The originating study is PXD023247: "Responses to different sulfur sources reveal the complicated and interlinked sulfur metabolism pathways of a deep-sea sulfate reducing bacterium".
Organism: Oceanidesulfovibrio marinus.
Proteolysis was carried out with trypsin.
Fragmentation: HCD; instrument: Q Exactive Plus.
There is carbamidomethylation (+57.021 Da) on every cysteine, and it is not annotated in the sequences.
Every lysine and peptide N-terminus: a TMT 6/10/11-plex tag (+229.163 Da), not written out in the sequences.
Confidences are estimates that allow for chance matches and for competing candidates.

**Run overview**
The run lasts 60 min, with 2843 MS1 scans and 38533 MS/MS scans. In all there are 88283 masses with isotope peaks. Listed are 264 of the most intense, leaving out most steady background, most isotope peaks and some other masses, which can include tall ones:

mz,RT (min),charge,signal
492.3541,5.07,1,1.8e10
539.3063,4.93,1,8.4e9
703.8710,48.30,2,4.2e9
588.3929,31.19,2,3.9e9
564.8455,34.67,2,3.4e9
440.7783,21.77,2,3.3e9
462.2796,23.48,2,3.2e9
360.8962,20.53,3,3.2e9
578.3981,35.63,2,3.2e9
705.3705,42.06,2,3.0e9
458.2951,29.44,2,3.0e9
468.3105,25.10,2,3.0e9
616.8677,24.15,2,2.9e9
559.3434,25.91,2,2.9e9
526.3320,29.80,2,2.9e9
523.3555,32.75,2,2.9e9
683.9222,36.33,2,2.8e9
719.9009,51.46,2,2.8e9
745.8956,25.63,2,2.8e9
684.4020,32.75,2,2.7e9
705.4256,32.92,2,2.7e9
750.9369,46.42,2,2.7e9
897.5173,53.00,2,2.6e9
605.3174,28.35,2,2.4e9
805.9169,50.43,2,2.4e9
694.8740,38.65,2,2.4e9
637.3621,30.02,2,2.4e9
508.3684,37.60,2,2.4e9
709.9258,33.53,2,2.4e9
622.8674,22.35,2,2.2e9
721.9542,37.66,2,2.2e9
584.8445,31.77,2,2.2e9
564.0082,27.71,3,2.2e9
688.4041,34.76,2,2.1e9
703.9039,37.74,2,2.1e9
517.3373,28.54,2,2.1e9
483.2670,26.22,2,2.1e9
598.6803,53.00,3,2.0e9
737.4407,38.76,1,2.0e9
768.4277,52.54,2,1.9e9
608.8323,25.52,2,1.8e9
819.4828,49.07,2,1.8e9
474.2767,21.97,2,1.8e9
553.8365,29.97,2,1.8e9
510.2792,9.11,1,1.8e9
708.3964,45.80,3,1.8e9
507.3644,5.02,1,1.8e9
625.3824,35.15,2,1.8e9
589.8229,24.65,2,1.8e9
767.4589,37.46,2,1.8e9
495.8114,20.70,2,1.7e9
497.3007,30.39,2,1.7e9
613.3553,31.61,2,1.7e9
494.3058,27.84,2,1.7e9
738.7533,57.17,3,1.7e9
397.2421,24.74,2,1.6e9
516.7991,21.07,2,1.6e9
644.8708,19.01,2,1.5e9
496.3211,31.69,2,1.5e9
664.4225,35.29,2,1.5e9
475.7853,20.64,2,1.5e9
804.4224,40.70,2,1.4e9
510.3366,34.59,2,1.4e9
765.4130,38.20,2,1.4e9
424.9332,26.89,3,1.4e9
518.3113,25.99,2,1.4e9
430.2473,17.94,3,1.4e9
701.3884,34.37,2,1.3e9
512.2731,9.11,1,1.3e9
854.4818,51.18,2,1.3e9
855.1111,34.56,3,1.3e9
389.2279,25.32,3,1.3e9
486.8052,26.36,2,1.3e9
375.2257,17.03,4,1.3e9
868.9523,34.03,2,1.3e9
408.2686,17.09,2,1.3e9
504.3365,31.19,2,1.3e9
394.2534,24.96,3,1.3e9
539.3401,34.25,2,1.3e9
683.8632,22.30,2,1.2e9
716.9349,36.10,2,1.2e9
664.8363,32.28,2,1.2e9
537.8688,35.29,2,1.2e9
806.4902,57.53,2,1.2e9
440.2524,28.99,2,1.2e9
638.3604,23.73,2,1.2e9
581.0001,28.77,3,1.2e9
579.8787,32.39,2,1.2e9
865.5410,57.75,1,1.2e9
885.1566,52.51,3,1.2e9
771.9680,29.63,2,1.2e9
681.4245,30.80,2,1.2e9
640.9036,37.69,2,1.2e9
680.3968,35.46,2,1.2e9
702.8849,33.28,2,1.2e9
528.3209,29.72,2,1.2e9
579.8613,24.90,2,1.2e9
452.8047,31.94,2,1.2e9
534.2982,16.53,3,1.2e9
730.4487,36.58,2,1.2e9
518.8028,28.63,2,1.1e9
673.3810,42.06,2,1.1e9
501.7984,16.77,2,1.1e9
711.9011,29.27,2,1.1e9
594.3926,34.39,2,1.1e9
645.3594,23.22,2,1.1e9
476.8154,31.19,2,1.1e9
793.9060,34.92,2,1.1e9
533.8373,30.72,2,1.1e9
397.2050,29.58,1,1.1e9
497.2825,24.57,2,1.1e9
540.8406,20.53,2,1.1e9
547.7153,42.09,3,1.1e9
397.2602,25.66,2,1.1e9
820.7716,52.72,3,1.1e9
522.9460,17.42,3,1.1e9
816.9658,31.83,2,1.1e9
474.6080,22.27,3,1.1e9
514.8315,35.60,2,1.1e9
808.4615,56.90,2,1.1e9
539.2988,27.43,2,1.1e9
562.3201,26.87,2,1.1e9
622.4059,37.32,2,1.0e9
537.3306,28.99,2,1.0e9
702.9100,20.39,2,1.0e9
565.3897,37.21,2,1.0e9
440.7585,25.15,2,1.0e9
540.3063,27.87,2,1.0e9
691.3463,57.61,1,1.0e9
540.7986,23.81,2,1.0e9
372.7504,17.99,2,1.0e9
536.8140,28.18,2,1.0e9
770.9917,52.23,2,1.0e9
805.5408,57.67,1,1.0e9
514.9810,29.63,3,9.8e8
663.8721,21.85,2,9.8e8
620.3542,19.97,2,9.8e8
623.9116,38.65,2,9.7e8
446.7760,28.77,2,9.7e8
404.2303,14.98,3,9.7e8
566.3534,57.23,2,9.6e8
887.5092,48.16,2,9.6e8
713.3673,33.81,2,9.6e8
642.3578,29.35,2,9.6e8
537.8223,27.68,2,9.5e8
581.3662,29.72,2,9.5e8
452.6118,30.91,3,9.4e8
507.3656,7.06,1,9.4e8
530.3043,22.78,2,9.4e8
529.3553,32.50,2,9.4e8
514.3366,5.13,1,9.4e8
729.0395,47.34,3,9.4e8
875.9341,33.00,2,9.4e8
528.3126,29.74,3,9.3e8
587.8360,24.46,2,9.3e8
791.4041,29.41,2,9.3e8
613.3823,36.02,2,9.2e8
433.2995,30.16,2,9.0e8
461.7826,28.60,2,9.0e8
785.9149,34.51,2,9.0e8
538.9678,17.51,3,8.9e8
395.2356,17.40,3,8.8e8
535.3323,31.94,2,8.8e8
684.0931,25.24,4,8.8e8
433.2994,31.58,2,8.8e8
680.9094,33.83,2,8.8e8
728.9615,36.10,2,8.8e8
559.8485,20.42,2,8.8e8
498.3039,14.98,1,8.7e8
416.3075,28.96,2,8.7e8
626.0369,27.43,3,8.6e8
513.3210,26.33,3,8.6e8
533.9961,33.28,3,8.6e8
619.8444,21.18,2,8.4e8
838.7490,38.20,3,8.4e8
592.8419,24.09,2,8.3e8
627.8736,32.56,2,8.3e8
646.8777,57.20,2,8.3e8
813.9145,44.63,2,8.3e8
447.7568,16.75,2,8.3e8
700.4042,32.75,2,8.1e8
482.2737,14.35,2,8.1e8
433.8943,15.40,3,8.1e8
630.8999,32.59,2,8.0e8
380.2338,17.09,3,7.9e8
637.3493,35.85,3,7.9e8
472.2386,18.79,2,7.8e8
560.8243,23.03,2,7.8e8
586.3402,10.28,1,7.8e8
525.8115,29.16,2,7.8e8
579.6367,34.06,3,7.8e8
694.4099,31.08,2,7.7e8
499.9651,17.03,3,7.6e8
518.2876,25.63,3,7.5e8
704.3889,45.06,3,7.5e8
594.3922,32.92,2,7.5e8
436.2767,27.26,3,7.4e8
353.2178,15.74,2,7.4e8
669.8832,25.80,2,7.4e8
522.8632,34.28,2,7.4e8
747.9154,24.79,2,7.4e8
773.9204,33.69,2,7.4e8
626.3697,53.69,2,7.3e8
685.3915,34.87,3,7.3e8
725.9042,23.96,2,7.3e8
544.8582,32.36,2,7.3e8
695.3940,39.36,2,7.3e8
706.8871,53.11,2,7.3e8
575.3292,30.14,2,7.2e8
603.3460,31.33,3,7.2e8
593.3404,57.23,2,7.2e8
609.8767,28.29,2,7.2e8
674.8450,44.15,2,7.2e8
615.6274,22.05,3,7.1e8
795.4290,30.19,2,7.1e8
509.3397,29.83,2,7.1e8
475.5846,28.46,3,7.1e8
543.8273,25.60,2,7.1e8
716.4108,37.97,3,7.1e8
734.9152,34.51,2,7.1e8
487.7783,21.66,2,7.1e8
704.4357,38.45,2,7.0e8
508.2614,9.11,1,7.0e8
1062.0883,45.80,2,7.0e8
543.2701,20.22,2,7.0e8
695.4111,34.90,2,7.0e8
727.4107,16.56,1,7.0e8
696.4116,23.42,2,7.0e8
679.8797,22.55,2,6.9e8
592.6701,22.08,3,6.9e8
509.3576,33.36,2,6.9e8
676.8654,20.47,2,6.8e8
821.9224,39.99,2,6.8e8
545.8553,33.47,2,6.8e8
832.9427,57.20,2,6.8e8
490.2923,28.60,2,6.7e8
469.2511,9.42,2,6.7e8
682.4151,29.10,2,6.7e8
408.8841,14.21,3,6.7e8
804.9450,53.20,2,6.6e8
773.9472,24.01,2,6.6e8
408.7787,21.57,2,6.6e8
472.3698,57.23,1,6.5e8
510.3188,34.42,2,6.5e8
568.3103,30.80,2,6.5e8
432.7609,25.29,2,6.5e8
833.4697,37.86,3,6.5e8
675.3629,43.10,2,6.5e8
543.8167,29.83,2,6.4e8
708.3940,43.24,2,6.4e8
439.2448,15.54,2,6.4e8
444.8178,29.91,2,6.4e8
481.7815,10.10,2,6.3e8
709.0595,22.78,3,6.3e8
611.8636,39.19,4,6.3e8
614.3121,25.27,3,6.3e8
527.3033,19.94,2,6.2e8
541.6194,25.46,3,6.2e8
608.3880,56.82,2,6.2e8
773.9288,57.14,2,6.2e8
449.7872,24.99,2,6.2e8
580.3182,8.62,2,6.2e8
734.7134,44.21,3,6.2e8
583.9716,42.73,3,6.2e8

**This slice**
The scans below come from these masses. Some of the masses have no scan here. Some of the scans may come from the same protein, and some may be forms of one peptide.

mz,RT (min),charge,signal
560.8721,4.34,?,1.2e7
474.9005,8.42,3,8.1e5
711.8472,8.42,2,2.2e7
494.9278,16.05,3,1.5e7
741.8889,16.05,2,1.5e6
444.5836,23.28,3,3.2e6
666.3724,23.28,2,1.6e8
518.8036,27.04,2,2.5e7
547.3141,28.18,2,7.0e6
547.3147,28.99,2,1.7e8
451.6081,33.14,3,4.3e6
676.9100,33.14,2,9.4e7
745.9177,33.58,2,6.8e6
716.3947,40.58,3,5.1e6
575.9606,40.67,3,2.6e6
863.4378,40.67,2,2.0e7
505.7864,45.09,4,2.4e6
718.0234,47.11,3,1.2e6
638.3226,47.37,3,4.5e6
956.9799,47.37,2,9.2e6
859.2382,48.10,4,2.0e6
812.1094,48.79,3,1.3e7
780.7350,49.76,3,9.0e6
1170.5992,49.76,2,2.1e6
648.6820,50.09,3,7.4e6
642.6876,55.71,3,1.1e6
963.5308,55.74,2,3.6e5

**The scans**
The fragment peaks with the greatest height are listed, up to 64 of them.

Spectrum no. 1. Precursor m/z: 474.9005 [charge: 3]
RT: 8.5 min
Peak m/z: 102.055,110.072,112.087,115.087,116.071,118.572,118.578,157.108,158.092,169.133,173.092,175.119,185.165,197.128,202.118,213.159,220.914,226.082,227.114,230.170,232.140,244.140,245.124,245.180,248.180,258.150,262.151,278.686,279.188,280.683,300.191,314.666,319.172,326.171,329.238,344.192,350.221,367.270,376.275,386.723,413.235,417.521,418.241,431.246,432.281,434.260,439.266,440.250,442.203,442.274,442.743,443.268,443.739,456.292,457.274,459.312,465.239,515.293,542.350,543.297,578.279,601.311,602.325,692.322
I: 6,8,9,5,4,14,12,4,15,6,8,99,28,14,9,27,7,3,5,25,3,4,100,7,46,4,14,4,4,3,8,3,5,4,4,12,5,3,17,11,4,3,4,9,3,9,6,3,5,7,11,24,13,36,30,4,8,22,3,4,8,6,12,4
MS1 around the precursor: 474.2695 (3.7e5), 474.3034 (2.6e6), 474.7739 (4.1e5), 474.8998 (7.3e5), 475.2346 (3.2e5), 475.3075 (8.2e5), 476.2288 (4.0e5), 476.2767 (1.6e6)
Labelled peaks: 175.119 [y1 +R] | 232.140 [y2 +G] | 319.172 [y3 +S] | 418.241 [y4 +V] | 515.293 [y5 +P] | 258.150 [y5^2] | 602.325 [y6 +S] | 431.246 [b3 +GGS] | 578.279 [b4 +M[Oxidation]] | 692.322 [b5 +N] | 157.108 [y1-18] | 158.092 [y1-17] | 413.235 [b3-18] | 102.055 [imm. E] | 112.087 [imm. R-17] | 230.170 [cleaved tag]
Ranked matches:
  GGSM[Oxidation]NESPVSGR (99%)
Source protein: Dihydroorotase (pyrC, A0ABX6NHQ6)

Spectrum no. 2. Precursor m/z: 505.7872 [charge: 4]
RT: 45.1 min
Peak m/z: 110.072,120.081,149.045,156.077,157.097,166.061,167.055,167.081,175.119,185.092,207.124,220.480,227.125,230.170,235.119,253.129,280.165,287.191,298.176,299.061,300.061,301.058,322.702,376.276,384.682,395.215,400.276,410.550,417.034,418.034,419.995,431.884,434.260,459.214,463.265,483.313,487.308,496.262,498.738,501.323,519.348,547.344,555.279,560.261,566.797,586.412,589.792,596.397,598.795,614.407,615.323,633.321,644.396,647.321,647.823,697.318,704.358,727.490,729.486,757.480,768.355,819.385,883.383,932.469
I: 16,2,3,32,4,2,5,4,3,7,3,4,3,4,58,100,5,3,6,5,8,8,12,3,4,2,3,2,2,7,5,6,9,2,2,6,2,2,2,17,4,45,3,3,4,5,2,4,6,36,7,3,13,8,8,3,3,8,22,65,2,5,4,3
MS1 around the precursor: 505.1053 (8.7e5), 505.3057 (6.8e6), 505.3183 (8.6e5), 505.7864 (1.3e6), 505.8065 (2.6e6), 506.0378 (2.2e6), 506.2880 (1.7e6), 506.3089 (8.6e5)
Labelled peaks: 175.119 [y1 +R] | 459.214 [y3 +HM[Oxidation]] | 560.261 [y4 +T] | 697.318 [y5 +H] | 768.355 [y6 +A] | 384.682 [y6^2] | 883.383 [y7 +D] | 498.738 [y8^2 +I] | 555.279 [y9^2 +L] | 598.795 [y10^2 +S] | 647.321 [y11^2 +P] | 431.884 [y11^3] | 287.191 [b1 +G] | 400.276 [b2 +L] | 501.323 [b3 +T] | 614.407 [b4 +L] | 727.490 [b5 +L] | 395.215 [y3-64] | 496.262 [y4-64] | 633.321 [y5-64] | 704.358 [y6-64] | 819.385 [y7-64] | 932.469 [y8-64] | 566.797 [y10-64^2] | 589.792 [y10-18^2] | 615.323 [y11-64^2] | 483.313 [b3-18] | 596.397 [b4-18] | 586.412 [a4] | 280.165 [int. LPS-18] | 298.176 [int. LPS] | 110.072 [imm. H] | 230.170 [cleaved tag] | 647.823 [y11^2+i]
Ranked matches:
  GLTLLPSLIDAHTHM[Oxidation]R (99%)
Source protein: Dihydroorotase (pyrC, A0ABX6NHQ6)

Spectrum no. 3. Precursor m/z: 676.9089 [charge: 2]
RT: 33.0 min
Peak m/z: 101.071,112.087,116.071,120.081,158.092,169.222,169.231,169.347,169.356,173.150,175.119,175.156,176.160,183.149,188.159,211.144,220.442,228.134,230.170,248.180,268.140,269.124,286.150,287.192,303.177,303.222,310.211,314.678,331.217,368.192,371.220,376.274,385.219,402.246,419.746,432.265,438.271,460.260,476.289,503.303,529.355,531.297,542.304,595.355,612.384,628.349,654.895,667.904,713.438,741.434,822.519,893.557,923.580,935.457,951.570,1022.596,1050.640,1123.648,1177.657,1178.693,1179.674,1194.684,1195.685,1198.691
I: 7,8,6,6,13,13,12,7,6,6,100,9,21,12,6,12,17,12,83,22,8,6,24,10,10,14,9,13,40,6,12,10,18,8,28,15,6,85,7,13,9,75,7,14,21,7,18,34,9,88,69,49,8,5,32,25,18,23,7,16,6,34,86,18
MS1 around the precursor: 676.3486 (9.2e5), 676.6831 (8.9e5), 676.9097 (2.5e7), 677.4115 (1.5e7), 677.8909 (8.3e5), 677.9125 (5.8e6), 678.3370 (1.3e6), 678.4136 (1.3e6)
Labelled peaks: 175.119 [y1 +R] | 303.177 [y2 +Q] | 402.246 [y3 +V] | 612.384 [y5 +PI] | 822.519 [y7 +PL] | 893.557 [y8 +A] | 1022.596 [y9 +E] | 331.217 [b1 +T] | 460.260 [b2 +E] | 531.297 [b3 +A] | 628.349 [b4 +P] | 741.434 [b5 +L] | 951.570 [b7 +PI] | 1050.640 [b8 +V] | 1178.693 [b9 +Q] | 158.092 [y1-17] | 286.150 [y2-17] | 385.219 [y3-17] | 595.355 [y5-17] | 303.222 [a1] | 432.265 [a2] | 503.303 [a3] | 713.438 [a5] | 923.580 [a7] | 667.904 [p-18^2] | 183.149 [int. PL-28] | 211.144 [int. PL] | 228.134 [int. VQ] | 310.211 [int. PIV] | 438.271 [int. PIVQ] | 101.071 [imm. Q] | 112.087 [imm. R-17] | 230.170 [cleaved tag]
Ranked matches:
  TEAPLPIVQR (99%)
Source protein: OmpA family protein (E8L03_02165, A0ABX6NB38)

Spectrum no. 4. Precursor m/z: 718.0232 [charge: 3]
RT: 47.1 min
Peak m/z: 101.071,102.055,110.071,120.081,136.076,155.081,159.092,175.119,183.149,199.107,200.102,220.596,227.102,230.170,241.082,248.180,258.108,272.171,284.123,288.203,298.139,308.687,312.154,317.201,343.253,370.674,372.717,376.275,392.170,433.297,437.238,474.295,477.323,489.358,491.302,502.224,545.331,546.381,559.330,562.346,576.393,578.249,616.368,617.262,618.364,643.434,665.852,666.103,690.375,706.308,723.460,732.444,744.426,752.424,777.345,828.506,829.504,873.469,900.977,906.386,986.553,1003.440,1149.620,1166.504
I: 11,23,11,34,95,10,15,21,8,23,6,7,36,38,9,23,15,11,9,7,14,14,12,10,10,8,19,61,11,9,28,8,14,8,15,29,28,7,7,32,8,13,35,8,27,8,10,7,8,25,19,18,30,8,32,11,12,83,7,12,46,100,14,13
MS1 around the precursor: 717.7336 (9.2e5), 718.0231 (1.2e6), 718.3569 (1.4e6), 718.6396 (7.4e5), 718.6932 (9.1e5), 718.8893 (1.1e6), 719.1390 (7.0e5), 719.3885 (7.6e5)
Labelled peaks: 175.119 [y1 +R] | 392.170 [y3 +GC] | 578.249 [y4 +W] | 706.308 [y6 +GA] | 777.345 [y7 +A] | 906.386 [y8 +E] | 1003.440 [y9 +P] | 502.224 [y9^2] | 1166.504 [y10 +Y] | 343.253 [b1 +L] | 474.295 [b2 +M] | 545.331 [b3 +A] | 616.368 [b4 +A] | 744.426 [b5 +Q] | 873.469 [b6 +E] | 986.553 [b7 +L] | 1149.620 [b8 +Y] | 199.107 [int. PE-28] | 200.102 [int. AQ] | 227.102 [int. PE] | 258.108 [int. QE] | 298.139 [int. PEA] | 101.071 [imm. Q] | 102.055 [imm. E] | 136.076 [imm. Y] | 159.092 [imm. W] | 230.170 [cleaved tag]
Ranked matches:
  LMAAQELYPEAGAWGCR (99%)
Source protein: Glycosyltransferase family 2 protein (E8L03_04730, A0ABX6NDY6)

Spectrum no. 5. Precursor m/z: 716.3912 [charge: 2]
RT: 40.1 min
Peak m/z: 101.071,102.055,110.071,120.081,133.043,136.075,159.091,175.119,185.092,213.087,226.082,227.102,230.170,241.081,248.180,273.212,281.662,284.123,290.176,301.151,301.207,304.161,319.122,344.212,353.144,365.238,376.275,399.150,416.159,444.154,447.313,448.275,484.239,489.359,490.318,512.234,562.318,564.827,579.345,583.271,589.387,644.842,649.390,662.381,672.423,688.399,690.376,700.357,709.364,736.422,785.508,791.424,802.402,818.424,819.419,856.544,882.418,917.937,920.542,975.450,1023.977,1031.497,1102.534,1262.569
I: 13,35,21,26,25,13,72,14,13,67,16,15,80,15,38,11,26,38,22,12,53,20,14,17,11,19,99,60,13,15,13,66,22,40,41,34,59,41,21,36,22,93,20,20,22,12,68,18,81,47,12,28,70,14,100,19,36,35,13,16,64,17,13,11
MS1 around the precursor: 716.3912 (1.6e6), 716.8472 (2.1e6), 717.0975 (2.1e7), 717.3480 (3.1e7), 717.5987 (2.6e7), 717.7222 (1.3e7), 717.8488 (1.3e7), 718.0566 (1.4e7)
Labelled peaks: none
Ranked matches: unassigned

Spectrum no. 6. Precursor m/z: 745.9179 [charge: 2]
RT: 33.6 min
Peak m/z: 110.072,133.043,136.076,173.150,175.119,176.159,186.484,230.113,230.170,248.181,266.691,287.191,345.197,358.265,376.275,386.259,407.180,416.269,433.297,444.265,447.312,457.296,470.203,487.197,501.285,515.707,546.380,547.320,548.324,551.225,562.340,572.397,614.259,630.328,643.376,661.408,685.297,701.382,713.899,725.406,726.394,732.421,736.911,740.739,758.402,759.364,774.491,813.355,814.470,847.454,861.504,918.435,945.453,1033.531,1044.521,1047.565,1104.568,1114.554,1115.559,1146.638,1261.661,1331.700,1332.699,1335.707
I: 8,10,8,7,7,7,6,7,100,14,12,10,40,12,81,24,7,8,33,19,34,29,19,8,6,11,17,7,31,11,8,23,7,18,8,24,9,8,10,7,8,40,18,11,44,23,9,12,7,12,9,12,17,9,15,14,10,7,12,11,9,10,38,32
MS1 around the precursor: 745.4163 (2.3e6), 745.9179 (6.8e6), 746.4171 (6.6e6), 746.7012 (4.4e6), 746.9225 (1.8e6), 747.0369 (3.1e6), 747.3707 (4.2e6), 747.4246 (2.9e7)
Labelled peaks: 376.275 [y1 +K] | 447.312 [y2 +A] | 546.380 [y3 +V] | 861.504 [y5 +EW] | 1047.565 [y7 +GE] | 1146.638 [y8 +V] | 345.197 [b1 +D] | 444.265 [b2 +V] | 501.285 [b3 +G] | 630.328 [b4 +E] | 759.364 [b5 +E] | 945.453 [b6 +W] | 1044.521 [b7 +V] | 1115.559 [b8 +A] | 358.265 [y1-18] | 416.269 [a2] | 736.911 [p-18^2] | 230.170 [cleaved tag]
Ranked matches:
  DVGEEWVAK (99%)
Source protein: DUF4102 domain-containing protein (E8L03_10865, A0ABX6NI87)

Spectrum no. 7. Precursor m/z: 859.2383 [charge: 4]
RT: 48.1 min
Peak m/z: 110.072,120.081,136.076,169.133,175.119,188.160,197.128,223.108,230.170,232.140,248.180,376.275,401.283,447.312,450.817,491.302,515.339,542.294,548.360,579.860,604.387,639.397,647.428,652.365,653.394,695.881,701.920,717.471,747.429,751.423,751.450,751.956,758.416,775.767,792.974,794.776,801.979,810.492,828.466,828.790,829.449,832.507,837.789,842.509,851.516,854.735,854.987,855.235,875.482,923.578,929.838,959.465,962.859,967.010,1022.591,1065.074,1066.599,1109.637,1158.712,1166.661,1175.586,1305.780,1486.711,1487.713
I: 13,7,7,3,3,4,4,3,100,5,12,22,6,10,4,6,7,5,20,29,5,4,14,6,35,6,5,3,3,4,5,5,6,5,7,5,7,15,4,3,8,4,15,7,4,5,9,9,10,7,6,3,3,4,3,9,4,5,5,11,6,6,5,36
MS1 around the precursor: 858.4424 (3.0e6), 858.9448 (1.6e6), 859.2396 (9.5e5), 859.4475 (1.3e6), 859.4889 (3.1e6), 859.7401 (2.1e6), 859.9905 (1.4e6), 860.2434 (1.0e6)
Labelled peaks: 376.275 [y1 +K] | 447.312 [y2 +A] | 548.360 [y3 +T] | 647.428 [y4 +V] | 810.492 [y5 +Y] | 923.578 [y6 +L] | 1109.637 [y8 +GE] | 1166.661 [y9 +G] | 652.365 [y10^2 +H] | 695.881 [y11^2 +S] | 967.010 [y16^2] | 1065.074 [y18^2 +PV] | 401.283 [b3^2 +KLT] | 450.817 [b4^2 +V] | 515.339 [b5^2 +E] | 1158.712 [b6 +E] | 579.860 [b6^2] | 1305.780 [b7 +F] | 653.394 [b7^2] | 701.920 [b8^2 +P] | 751.450 [b9^2 +V] | 801.979 [b10^2 +T] | 851.516 [b11^2 +V] | 1022.591 [b14^2 +IND] | 775.767 [b17^3 +SHG] | 794.776 [b18^3 +G] | 837.789 [b19^3 +E] | 875.482 [b20^3 +L] | 929.838 [b21^3 +Y] | 962.859 [b22^3 +V] | 792.974 [b10-18^2] | 842.509 [b11-18^2] | 854.735 [p-18^4] | 169.133 [int. PV-28] | 197.128 [int. PV] | 110.072 [imm. H] | 120.081 [imm. F] | 136.076 [imm. Y] | 230.170 [cleaved tag] | 751.956 [b9^2+i] | 854.987 [p-18^4+i] | 855.235 [p-18^4+2i]
Ranked matches:
  KLTVEEFPVTVINDSHGGELYVTAK (99%)
Source protein: Fe-S-containing hydro-lyase (DQK91_19505, A0A6P1ZCN0)

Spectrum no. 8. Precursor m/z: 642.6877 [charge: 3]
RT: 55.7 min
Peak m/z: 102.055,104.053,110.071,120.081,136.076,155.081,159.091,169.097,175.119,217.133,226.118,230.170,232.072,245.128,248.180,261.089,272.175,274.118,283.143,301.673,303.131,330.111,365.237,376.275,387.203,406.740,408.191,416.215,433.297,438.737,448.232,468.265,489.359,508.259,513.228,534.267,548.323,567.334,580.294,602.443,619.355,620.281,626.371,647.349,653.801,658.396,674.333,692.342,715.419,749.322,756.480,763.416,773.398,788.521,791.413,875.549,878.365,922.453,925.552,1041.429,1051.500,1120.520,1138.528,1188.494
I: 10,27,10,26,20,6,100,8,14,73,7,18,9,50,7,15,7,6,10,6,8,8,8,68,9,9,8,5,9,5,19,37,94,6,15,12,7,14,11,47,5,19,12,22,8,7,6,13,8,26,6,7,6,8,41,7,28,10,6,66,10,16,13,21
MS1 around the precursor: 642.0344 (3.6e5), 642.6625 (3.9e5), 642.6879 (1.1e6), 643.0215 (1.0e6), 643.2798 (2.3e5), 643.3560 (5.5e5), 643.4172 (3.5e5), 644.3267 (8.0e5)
Labelled peaks: 376.275 [y1 +K] | 489.359 [y2 +L] | 602.443 [y3 +I] | 788.521 [y4 +W] | 875.549 [y5 +S] | 508.259 [b2 +DY] | 692.342 [b4 +PS] | 791.413 [b5 +V] | 922.453 [b6 +M] | 1051.500 [b7 +E] | 1138.528 [b8 +S] | 674.333 [b4-18] | 773.398 [b5-18] | 1120.520 [b8-18] | 763.416 [a5] | 261.089 [int. ME] | 274.118 [int. SW] | 387.203 [int. SWI] | 102.055 [imm. E] | 104.053 [imm. M] | 136.076 [imm. Y] | 159.091 [imm. W] | 230.170 [cleaved tag]
Ranked matches:
  DYPSVMESWILK (99%)
Source protein: Tetratricopeptide repeat-containing protein (E8L03_01920, A0ABX6NBN5)

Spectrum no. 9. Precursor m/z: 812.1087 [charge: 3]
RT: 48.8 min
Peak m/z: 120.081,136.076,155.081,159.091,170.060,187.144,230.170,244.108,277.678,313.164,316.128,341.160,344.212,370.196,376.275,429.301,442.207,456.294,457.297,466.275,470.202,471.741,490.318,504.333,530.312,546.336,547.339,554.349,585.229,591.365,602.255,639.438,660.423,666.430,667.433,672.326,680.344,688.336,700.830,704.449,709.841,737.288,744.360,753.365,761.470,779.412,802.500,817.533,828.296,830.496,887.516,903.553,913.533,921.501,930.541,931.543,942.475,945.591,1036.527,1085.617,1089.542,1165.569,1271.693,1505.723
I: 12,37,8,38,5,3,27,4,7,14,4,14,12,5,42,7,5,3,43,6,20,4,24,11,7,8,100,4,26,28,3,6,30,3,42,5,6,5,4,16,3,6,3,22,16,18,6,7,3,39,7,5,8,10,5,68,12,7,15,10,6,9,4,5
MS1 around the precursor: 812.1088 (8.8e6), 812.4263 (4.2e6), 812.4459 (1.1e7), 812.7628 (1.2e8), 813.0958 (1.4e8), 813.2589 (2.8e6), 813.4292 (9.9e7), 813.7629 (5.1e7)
Labelled peaks: 376.275 [y1 +K] | 504.333 [y2 +Q] | 591.365 [y3 +S] | 704.449 [y4 +L] | 817.533 [y5 +L] | 945.591 [y7 +GA] | 680.344 [b4] | 779.412 [b5 +V] | 942.475 [b6 +Y] | 1089.542 [b7 +F] | 344.212 [y4-17^2] | 120.081 [imm. F] | 136.076 [imm. Y] | 230.170 [cleaved tag]
Ranked matches:
  DYTAVYFGGTGGAGALLSQK (99%)
Source protein: Fe-S-containing hydro-lyase (DQK91_19505, A0A6P1ZCN0)
Apparently also in the isolation window: NLPIYTPGWEDCTLGNK (3+), giving 457.297 [b2] | 490.318 [y2] | 547.339 [y3] | 554.349 [b3] | 660.423 [y4] | 667.433 [b4] | 761.470 [y5] | 830.496 [b5] | 921.501 [y6] | 931.543 [b6] | 1036.527 [y7] | 1085.617 [b8] | 1165.569 [y8] | 1271.693 [b9] | 1505.723 [y11]

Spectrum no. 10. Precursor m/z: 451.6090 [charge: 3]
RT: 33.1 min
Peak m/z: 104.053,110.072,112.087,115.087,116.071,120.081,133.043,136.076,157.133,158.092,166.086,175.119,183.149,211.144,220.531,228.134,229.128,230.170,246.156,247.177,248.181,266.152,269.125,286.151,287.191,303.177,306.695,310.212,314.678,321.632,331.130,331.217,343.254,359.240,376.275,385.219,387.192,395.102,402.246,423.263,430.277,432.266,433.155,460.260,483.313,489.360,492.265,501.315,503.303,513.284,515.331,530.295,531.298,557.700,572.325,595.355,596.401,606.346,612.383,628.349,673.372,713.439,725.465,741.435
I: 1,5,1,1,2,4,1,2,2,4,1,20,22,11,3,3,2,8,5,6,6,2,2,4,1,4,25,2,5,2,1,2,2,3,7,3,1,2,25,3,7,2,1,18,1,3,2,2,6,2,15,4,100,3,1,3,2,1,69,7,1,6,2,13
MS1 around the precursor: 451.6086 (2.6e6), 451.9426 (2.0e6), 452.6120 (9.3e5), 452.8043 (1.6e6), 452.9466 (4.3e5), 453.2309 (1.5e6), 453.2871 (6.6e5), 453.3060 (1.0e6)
Same neutral mass as scan 3, at another charge and at about the same time. Recurring here: scan 3's b2, b3, b4, b5, y1, y2, y3 and y5.
Labelled peaks: 175.119 [y1 +R] | 303.177 [y2 +Q] | 402.246 [y3 +V] | 515.331 [y4 +I] | 612.383 [y5 +P] | 306.695 [y5^2] | 725.465 [y6 +L] | 331.217 [b1 +T] | 460.260 [b2 +E] | 531.298 [b3 +A] | 628.349 [b4 +P] | 741.435 [b5 +L] | 158.092 [y1-17] | 286.151 [y2-17] | 385.219 [y3-17] | 595.355 [y5-17] | 513.284 [b3-18] | 432.266 [a2] | 503.303 [a3] | 713.439 [a5] | 183.149 [int. PL-28] | 211.144 [int. PL] | 228.134 [int. VQ] | 310.212 [int. PIV] | 112.087 [imm. R-17] | 230.170 [cleaved tag]
Ranked matches:
  TEAPLPIVQR (99%)
Source protein: OmpA family protein (E8L03_02165, A0ABX6NB38)

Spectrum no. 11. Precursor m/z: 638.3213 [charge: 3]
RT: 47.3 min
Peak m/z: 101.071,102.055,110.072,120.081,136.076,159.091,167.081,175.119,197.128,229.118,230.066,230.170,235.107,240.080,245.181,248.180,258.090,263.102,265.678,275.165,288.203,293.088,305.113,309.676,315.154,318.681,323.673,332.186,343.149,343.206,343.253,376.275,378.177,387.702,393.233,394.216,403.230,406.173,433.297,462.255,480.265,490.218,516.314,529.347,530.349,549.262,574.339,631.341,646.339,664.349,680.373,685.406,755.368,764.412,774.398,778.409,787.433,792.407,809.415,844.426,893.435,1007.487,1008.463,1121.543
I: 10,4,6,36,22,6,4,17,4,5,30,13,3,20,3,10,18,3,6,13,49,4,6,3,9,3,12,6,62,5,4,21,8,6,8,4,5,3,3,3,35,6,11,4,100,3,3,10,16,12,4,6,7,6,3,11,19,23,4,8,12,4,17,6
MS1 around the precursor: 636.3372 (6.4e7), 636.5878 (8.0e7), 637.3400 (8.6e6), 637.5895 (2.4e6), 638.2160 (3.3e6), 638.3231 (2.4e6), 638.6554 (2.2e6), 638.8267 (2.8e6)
Labelled peaks: 175.119 [y1 +R] | 288.203 [y2 +L] | 403.230 [y3 +D] | 516.314 [y4 +L] | 631.341 [y5 +D] | 778.409 [y6 +F] | 893.435 [y7 +D] | 1008.463 [y8 +D] | 1121.543 [y9 +L] | 393.233 [b1 +Y] | 480.265 [b2 +S] | 664.349 [b4 +PS] | 792.407 [b5 +Q] | 462.255 [b2-18] | 646.339 [b4-18] | 774.398 [b5-18] | 764.412 [a5] | 101.071 [imm. Q] | 120.081 [imm. F] | 136.076 [imm. Y] | 230.170 [cleaved tag]
Ranked matches:
  YSPSQLDDFDLDLR (99%)
Source protein: Glycosyltransferase family 2 protein (E8L03_04730, A0ABX6NDY6)

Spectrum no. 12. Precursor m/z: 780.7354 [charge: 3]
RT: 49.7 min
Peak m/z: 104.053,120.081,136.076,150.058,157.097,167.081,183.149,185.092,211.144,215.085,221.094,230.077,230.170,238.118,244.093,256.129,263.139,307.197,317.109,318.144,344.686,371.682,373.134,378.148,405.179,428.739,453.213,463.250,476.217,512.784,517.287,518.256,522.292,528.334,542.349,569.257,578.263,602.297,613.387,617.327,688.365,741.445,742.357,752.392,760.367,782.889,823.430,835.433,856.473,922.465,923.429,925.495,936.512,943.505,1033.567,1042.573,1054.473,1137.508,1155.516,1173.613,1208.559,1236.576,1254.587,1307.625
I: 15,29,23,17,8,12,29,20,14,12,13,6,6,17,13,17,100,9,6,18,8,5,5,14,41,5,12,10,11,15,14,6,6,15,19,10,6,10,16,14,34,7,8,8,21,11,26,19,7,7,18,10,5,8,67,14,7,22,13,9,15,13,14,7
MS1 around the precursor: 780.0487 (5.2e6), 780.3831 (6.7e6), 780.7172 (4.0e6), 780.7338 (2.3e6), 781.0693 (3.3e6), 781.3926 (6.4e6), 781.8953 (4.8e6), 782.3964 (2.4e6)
Labelled peaks: 752.392 [y6] | 823.430 [y7 +A] | 936.512 [y8 +I] | 1033.567 [y9 +P] | 517.287 [y9^2] | 518.256 [b3 +AGC] | 617.327 [b4 +V] | 688.365 [b5 +A] | 835.433 [b6 +F] | 922.465 [b7 +S] | 1208.559 [b10 +NDG] | 1307.625 [b11 +V] | 317.109 [int. SND] | 120.081 [imm. F] | 230.170 [cleaved tag]
Ranked matches:
  AGCVAFSNDGVPIASTELFR (99%)
Source protein: Dihydroorotase (pyrC, A0ABX6NHQ6)

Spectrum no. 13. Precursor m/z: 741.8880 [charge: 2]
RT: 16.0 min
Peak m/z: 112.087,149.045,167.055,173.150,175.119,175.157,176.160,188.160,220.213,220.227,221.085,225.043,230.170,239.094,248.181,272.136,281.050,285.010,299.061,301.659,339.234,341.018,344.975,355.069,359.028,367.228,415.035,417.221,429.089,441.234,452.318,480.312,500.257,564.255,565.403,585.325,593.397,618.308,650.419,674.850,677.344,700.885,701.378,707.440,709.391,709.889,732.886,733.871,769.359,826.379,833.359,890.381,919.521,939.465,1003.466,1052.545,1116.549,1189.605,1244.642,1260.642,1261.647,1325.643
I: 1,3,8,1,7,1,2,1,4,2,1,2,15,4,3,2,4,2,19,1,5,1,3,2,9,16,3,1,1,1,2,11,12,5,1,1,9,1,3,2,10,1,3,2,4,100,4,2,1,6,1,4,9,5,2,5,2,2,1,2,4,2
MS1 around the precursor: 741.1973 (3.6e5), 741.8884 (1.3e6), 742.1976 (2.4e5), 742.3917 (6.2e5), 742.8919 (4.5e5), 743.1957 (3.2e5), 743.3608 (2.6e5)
Labelled peaks: 175.119 [y1 +R] | 417.221 [y4 +GAN] | 564.255 [y5 +M[Oxidation]] | 833.359 [y8 +GPD] | 890.381 [y9 +G] | 1003.466 [y10 +L] | 1116.549 [y11 +L] | 367.228 [b1 +H] | 480.312 [b2 +L] | 593.397 [b3 +L] | 650.419 [b4 +G] | 707.440 [b5 +G] | 919.521 [b7 +PD] | 272.136 [y2-17] | 500.257 [y5-64] | 769.359 [y8-64] | 826.379 [y9-64] | 939.465 [y10-64] | 1052.545 [y11-64] | 339.234 [a1] | 452.318 [a2] | 565.403 [a3] | 709.889 [p-64^2] | 732.886 [p-18^2] | 112.087 [imm. R-17] | 230.170 [cleaved tag]
Ranked matches:
  HLLGGPDM[Oxidation]GANR (99%)
Source protein: OmpA family protein (E8L03_02165, A0ABX6NB38)

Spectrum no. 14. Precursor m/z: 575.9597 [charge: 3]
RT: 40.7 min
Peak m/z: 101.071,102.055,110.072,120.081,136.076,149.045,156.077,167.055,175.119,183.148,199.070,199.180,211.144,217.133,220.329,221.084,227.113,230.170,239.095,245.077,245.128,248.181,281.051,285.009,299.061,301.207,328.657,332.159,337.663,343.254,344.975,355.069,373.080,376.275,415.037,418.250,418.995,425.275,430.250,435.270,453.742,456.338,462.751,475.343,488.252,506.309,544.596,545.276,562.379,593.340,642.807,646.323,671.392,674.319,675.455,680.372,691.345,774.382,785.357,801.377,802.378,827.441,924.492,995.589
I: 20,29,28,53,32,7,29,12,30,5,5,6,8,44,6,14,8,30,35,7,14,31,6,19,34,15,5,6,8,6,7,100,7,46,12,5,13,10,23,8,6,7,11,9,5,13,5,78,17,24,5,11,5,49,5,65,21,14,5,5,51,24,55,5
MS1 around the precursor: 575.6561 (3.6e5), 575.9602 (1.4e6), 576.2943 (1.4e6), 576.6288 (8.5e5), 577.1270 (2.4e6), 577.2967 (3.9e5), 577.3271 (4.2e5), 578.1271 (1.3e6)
Labelled peaks: 175.119 [y1 +R] | 435.270 [y3 +FL] | 506.309 [y4 +A] | 593.340 [y5 +S] | 680.372 [y6 +S] | 827.441 [y7 +F] | 924.492 [y8 +P] | 462.751 [y8^2] | 301.207 [b1 +A] | 430.250 [b2 +E] | 545.276 [b3 +D] | 674.319 [b4 +E] | 802.378 [b5 +Q] | 453.742 [y8-18^2] | 785.357 [b5-17] | 646.323 [a4] | 774.382 [a5] | 217.133 [int. PF-28] | 245.077 [int. ED] | 245.128 [int. PF] | 332.159 [int. PFS] | 101.071 [imm. Q] | 102.055 [imm. E] | 120.081 [imm. F] | 230.170 [cleaved tag]
Ranked matches:
  AEDEQPFSSAFLR (99%)
Source protein: Glycosyltransferase family 2 protein (E8L03_04730, A0ABX6NDY6)

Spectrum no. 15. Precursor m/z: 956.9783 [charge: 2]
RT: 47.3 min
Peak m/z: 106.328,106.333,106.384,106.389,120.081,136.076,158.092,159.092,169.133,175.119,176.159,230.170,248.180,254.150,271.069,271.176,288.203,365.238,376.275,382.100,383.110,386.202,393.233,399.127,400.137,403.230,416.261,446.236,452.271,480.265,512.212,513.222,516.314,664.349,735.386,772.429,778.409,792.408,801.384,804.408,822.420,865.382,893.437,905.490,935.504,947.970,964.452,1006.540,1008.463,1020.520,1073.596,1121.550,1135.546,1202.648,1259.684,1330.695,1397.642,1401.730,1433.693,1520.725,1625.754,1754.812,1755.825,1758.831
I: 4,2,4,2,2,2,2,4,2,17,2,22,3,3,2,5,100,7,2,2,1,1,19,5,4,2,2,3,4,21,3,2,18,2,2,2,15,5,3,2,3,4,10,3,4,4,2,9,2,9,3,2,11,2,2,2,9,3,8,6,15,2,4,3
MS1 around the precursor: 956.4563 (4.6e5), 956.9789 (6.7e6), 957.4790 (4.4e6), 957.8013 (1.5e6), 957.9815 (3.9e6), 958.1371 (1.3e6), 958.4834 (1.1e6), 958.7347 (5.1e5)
Same neutral mass as scan 11, in a different charge state and at about the same time. The peaks in common include scan 11's y1, y2, y3, y4, y6, y7, y8 and y9.
Labelled peaks: 175.119 [y1 +R] | 288.203 [y2 +L] | 403.230 [y3 +D] | 516.314 [y4 +L] | 778.409 [y6 +FD] | 893.437 [y7 +D] | 1008.463 [y8 +D] | 1121.550 [y9 +L] | 1433.693 [y12 +PSQ] | 1520.725 [y13 +S] | 393.233 [b1 +Y] | 480.265 [b2 +S] | 664.349 [b4 +PS] | 792.408 [b5 +Q] | 905.490 [b6 +L] | 1020.520 [b7 +D] | 1135.546 [b8 +D] | 1397.642 [b10 +FD] | 1625.754 [b12 +LD] | 158.092 [y1-17] | 271.176 [y2-17] | 386.202 [y3-17] | 365.238 [a1] | 452.271 [a2] | 947.970 [p-18^2] | 120.081 [imm. F] | 136.076 [imm. Y] | 230.170 [cleaved tag]
Ranked matches:
  YSPSQLDDFDLDLR (99%)
Source protein: Glycosyltransferase family 2 protein (E8L03_04730, A0ABX6NDY6)

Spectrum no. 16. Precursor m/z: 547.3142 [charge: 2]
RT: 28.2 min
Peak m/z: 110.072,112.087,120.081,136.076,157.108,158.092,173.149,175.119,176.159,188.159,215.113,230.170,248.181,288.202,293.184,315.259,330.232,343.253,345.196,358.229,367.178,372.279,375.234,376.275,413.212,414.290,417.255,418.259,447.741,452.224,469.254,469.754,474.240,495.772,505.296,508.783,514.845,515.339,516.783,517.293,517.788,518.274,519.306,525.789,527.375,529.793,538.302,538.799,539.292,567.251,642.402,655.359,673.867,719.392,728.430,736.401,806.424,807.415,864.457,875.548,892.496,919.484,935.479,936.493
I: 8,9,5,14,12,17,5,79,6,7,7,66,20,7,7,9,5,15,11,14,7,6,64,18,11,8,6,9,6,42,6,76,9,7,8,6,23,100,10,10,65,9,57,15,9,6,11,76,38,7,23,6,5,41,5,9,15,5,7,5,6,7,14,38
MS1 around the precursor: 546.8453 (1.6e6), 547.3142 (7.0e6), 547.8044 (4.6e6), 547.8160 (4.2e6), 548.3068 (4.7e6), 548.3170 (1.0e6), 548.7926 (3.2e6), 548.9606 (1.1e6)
Labelled peaks: 175.119 [y1 +R] | 452.224 [y4 +GYG] | 567.251 [y5 +D] | 343.253 [b1 +I] | 414.290 [b2 +A] | 527.375 [b3 +L] | 642.402 [b4 +D] | 157.108 [y1-18] | 158.092 [y1-17] | 215.113 [y2-17] | 315.259 [a1] | 538.302 [p-18^2] | 538.799 [p-17^2] | 112.087 [imm. R-17] | 136.076 [imm. Y] | 230.170 [cleaved tag]
Ranked matches:
  IALDGYGR (98%)
Source protein: OmpA family protein (E8L03_02165, A0ABX6NB38)

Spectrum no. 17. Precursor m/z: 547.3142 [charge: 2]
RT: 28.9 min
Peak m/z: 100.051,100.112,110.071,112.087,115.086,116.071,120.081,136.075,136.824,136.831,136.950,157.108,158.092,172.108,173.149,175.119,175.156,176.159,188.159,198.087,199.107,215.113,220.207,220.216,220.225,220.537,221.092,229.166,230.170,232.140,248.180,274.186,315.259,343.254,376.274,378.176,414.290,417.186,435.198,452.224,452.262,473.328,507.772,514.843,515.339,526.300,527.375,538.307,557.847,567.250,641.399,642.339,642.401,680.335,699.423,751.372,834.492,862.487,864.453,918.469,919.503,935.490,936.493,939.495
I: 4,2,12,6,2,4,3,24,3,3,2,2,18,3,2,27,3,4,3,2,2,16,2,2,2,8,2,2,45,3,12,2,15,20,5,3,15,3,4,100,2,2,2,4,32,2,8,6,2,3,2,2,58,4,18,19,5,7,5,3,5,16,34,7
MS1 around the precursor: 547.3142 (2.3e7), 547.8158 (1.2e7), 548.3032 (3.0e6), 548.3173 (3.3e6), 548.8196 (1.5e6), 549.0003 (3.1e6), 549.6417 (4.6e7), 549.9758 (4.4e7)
The same precursor as scan 16. Recurring here: that scan's b1, b2, b3, b4, y1, y4 and y5.
Labelled peaks: 175.119 [y1 +R] | 232.140 [y2 +G] | 452.224 [y4 +GY] | 567.250 [y5 +D] | 680.335 [y6 +L] | 751.372 [y7 +A] | 343.254 [b1 +I] | 414.290 [b2 +A] | 527.375 [b3 +L] | 642.401 [b4 +D] | 699.423 [b5 +G] | 862.487 [b6 +Y] | 919.503 [b7 +G] | 157.108 [y1-18] | 158.092 [y1-17] | 215.113 [y2-17] | 378.176 [y3-17] | 435.198 [y4-17] | 315.259 [a1] | 834.492 [a6] | 538.307 [p-18^2] | 221.092 [int. GY] | 112.087 [imm. R-17] | 136.075 [imm. Y] | 230.170 [cleaved tag]
Ranked matches:
  IALDGYGR (99%)
Source protein: OmpA family protein (E8L03_02165, A0ABX6NB38)

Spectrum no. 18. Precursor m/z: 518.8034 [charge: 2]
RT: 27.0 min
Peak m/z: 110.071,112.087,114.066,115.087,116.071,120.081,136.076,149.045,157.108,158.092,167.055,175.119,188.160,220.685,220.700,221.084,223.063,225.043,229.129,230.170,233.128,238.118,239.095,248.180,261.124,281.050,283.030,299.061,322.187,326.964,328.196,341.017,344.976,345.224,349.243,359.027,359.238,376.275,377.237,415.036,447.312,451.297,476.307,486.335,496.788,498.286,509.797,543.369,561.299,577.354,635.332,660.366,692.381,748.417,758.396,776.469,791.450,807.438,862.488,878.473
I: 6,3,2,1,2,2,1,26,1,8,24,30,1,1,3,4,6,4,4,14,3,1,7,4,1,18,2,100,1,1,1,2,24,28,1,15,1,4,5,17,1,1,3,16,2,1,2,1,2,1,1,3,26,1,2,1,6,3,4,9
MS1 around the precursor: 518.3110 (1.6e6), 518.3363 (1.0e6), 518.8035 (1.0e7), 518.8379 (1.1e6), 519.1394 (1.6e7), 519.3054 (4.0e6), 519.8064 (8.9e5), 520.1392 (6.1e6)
Labelled peaks: 175.119 [y1 +R] | 345.224 [y3 +VA] | 561.299 [y5 +TD] | 660.366 [y6 +V] | 377.237 [b1 +F] | 476.307 [b2 +V] | 577.354 [b3 +T] | 692.381 [b4 +D] | 791.450 [b5 +V] | 862.488 [b6 +A] | 157.108 [y1-18] | 158.092 [y1-17] | 229.129 [y2-17] | 328.196 [y3-17] | 349.243 [a1] | 509.797 [p-18^2] | 112.087 [imm. R-17] | 120.081 [imm. F] | 230.170 [cleaved tag]
Ranked matches:
  FVTDVAR (99%)
Source protein: SagB/ThcOx family dehydrogenase (E8L03_08870, A0ABX6NFF8)

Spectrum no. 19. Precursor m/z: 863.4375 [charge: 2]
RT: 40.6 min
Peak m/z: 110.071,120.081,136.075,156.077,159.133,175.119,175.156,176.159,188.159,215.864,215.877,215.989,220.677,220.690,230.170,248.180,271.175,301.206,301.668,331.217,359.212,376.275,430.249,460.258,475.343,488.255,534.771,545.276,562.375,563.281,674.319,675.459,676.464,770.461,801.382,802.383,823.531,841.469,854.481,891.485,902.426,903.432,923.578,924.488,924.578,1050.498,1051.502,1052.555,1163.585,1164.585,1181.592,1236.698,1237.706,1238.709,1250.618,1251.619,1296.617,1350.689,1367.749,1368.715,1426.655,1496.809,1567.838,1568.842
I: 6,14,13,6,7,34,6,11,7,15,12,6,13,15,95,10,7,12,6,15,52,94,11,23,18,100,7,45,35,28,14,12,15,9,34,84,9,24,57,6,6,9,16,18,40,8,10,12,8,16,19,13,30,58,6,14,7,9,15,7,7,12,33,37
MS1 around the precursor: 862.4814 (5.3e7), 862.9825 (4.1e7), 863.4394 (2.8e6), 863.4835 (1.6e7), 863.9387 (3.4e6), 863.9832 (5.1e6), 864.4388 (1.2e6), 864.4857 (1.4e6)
Same neutral mass as scan 14, in a different charge state and at about the same time. The peaks in common include that scan's b1, b2, b3, b4, b5, y1 and y8.
Labelled peaks: 175.119 [y1 +R] | 924.488 [y8] | 1052.555 [y9 +Q] | 1181.592 [y10 +E] | 1296.617 [y11 +D] | 301.206 [b1 +A] | 430.249 [b2 +E] | 545.276 [b3 +D] | 674.319 [b4 +E] | 802.383 [b5 +Q] | 271.175 [y2-17] | 1163.585 [y10-18] | 120.081 [imm. F] | 230.170 [cleaved tag]
Ranked matches:
  AEDEQPFSSAFLR (99%)
Source protein: Glycosyltransferase family 2 protein (E8L03_04730, A0ABX6NDY6)
Apparently also in the isolation window: EEPTDTFLSVK (2+), giving 376.275 [y1] | 475.343 [y2] | 488.255 [b2] | 562.375 [y3] | 675.459 [y4] | 801.382 [b5] | 902.426 [b6] | 923.578 [y6] | 1236.698 [y9]

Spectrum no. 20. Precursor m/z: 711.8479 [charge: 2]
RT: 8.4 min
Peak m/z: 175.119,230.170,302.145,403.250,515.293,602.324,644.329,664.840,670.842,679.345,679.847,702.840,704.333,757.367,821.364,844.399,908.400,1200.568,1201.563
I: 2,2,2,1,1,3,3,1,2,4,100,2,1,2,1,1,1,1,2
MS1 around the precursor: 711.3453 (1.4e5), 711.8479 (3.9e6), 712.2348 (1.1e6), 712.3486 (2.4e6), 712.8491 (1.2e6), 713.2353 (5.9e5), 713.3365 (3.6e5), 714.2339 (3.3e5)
Same neutral mass as scan 1, at another charge and at about the same time. Shared peaks include that scan's y1, y5 and y6.
Labelled peaks: 175.119 [y1 +R] | 515.293 [y5] | 602.324 [y6 +S] | 821.364 [b6] | 908.400 [b7 +S] | 302.145 [y3-17] | 757.367 [b6-64] | 844.399 [b7-64] | 403.250 [a3] | 679.847 [p-64^2] | 702.840 [p-18^2] | 230.170 [cleaved tag]
Ranked matches:
  GGSM[Oxidation]NESPVSGR (90%)
Source protein: Dihydroorotase (pyrC, A0ABX6NHQ6)

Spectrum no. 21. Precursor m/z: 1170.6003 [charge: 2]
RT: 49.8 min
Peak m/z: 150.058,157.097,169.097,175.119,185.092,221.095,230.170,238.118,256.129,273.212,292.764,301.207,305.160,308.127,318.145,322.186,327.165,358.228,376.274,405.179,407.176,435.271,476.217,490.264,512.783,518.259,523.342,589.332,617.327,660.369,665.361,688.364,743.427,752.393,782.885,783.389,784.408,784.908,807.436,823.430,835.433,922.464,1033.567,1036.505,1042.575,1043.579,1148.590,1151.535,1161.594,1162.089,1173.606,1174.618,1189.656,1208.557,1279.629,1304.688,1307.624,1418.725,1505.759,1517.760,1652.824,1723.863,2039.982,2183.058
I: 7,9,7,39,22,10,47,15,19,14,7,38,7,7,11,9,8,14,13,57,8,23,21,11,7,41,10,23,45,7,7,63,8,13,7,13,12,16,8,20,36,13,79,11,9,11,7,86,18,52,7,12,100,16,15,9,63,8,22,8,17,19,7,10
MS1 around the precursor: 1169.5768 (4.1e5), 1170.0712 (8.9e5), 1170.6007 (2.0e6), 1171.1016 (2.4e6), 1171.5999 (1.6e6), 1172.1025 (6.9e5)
The same neutral mass as scan 12, at another charge and at about the same time. Shared peaks include scan 12's b5, b6, b7, b10, b11, y6, y7 and y9.
Labelled peaks: 175.119 [y1 +R] | 322.186 [y2 +F] | 435.271 [y3 +L] | 665.361 [y5 +TE] | 752.393 [y6 +S] | 823.430 [y7 +A] | 1033.567 [y9 +PI] | 1189.656 [y11 +GV] | 1304.688 [y12 +D] | 1418.725 [y13 +N] | 1505.759 [y14 +S] | 1652.824 [y15 +F] | 1723.863 [y16 +A] | 2039.982 [y19 +GCV] | 301.207 [b1 +A] | 358.228 [b2 +G] | 518.259 [b3 +C] | 617.327 [b4 +V] | 688.364 [b5 +A] | 835.433 [b6 +F] | 922.464 [b7 +S] | 1036.505 [b8 +N] | 1151.535 [b9 +D] | 1208.557 [b10 +G] | 1307.624 [b11 +V] | 1517.760 [b13 +PI] | 305.160 [y2-17] | 273.212 [a1] | 490.264 [a3] | 589.332 [a4] | 660.369 [a5] | 807.436 [a6] | 1279.629 [a11] | 1161.594 [p-18^2] | 1162.089 [p-17^2] | 157.097 [int. GV] | 230.170 [cleaved tag]
Ranked matches:
  AGCVAFSNDGVPIASTELFR (99%)
Source protein: Dihydroorotase (pyrC, A0ABX6NHQ6)

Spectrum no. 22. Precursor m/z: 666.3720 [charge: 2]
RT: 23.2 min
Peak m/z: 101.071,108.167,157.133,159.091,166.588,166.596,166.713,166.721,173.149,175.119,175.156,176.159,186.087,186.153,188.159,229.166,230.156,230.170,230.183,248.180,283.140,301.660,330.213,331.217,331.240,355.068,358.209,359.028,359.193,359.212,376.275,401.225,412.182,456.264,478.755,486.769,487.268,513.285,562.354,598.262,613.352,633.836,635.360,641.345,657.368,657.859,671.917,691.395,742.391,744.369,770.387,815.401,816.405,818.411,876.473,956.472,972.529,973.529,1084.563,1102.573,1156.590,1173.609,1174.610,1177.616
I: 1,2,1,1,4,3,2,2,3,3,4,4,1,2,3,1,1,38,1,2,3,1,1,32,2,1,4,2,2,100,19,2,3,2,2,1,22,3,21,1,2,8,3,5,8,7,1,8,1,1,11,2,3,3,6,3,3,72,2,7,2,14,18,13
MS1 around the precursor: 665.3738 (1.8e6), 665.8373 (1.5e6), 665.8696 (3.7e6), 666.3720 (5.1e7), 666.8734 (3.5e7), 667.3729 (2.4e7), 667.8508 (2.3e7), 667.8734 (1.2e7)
Labelled peaks: 376.275 [y1 +K] | 562.354 [y2 +W] | 691.395 [y3 +E] | 876.473 [y5 +GQ] | 973.529 [y6 +P] | 487.268 [y6^2] | 359.212 [b1 +E] | 456.264 [b2 +P] | 513.285 [b3 +G] | 641.345 [b4 +Q] | 770.387 [b5 +E] | 956.472 [b6 +W] | 401.225 [y4-18^2] | 478.755 [y6-17^2] | 331.217 [a1] | 613.352 [a4] | 742.391 [a5] | 657.368 [p-18^2] | 657.859 [p-17^2] | 186.087 [int. GQ] | 283.140 [int. PGQ] | 412.182 [int. PGQE] | 598.262 [int. PGQEW] | 101.071 [imm. Q] | 159.091 [imm. W] | 230.170 [cleaved tag]
Ranked matches:
  EPGQEWK (99%)
Source protein: Dihydroorotase (pyrC, A0ABX6NHQ6)

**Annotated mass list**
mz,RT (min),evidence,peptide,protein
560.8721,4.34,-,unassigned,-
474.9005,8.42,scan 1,GGSM[Oxidation]NESPVSGR,pyrC
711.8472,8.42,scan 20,GGSM[Oxidation]NESPVSGR,pyrC
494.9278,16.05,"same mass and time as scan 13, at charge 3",HLLGGPDM[Oxidation]GANR,OmpA family protein (A0ABX6NB38)
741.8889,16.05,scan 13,HLLGGPDM[Oxidation]GANR,OmpA family protein (A0ABX6NB38)
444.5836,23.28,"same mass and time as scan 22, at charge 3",EPGQEWK,pyrC
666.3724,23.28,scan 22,EPGQEWK,pyrC
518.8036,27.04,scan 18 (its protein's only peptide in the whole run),FVTDVAR,SagB/ThcOx family dehydrogenase (A0ABX6NFF8) (rests on one peptide)
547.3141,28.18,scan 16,IALDGYGR,OmpA family protein (A0ABX6NB38)
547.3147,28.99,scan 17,IALDGYGR,OmpA family protein (A0ABX6NB38)
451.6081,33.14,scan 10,TEAPLPIVQR,OmpA family protein (A0ABX6NB38)
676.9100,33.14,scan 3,TEAPLPIVQR,OmpA family protein (A0ABX6NB38)
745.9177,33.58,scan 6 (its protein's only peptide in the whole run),DVGEEWVAK,DUF4102 domain-containing protein (A0ABX6NI87) (rests on one peptide)
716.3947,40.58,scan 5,unassigned,-
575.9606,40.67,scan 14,AEDEQPFSSAFLR,Glycosyltransferase family 2 protein (A0ABX6NDY6)
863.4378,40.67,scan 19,AEDEQPFSSAFLR,Glycosyltransferase family 2 protein (A0ABX6NDY6)
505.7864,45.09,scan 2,GLTLLPSLIDAHTHM[Oxidation]R,pyrC
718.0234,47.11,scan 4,LMAAQELYPEAGAWGCR,Glycosyltransferase family 2 protein (A0ABX6NDY6)
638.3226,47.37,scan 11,YSPSQLDDFDLDLR,Glycosyltransferase family 2 protein (A0ABX6NDY6)
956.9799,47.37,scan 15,YSPSQLDDFDLDLR,Glycosyltransferase family 2 protein (A0ABX6NDY6)
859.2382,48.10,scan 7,KLTVEEFPVTVINDSHGGELYVTAK,Fe-S-containing hydro-lyase (A0A6P1ZCN0)
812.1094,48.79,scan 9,DYTAVYFGGTGGAGALLSQK,Fe-S-containing hydro-lyase (A0A6P1ZCN0)
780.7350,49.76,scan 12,AGCVAFSNDGVPIASTELFR,pyrC
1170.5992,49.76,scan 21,AGCVAFSNDGVPIASTELFR,pyrC
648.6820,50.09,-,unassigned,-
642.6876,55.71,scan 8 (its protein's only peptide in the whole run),DYPSVMESWILK,Tetratricopeptide repeat-containing protein (A0ABX6NBN5) (rests on one peptide)
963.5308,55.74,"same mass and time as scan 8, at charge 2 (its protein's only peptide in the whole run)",DYPSVMESWILK,Tetratricopeptide repeat-containing protein (A0ABX6NBN5) (rests on one peptide)

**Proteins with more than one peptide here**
- Scans 1, 2, 12, 20, 21 and 22: 4 peptides of Dihydroorotase (pyrC, A0ABX6NHQ6). These scans cover residues 48-70, 145-164 and 189-200 of its 422 residues.
- Scans 3, 10, 13, 16 and 17: 3 peptides of OmpA family protein (E8L03_02165, A0ABX6NB38). These scans cover residues 68-79, 127-134 and 161-170 of its 213 residues.
- Scans 4, 11, 14, 15 and 19: 3 peptides of Glycosyltransferase family 2 protein (E8L03_04730, A0ABX6NDY6). These scans cover residues 115-127, 376-392 and 466-479 of its 559 residues.
- Scans 7 and 9: 2 peptides of Fe-S-containing hydro-lyase (DQK91_19505, A0A6P1ZCN0). These scans cover residues 116-135 and 154-178 of its 179 residues.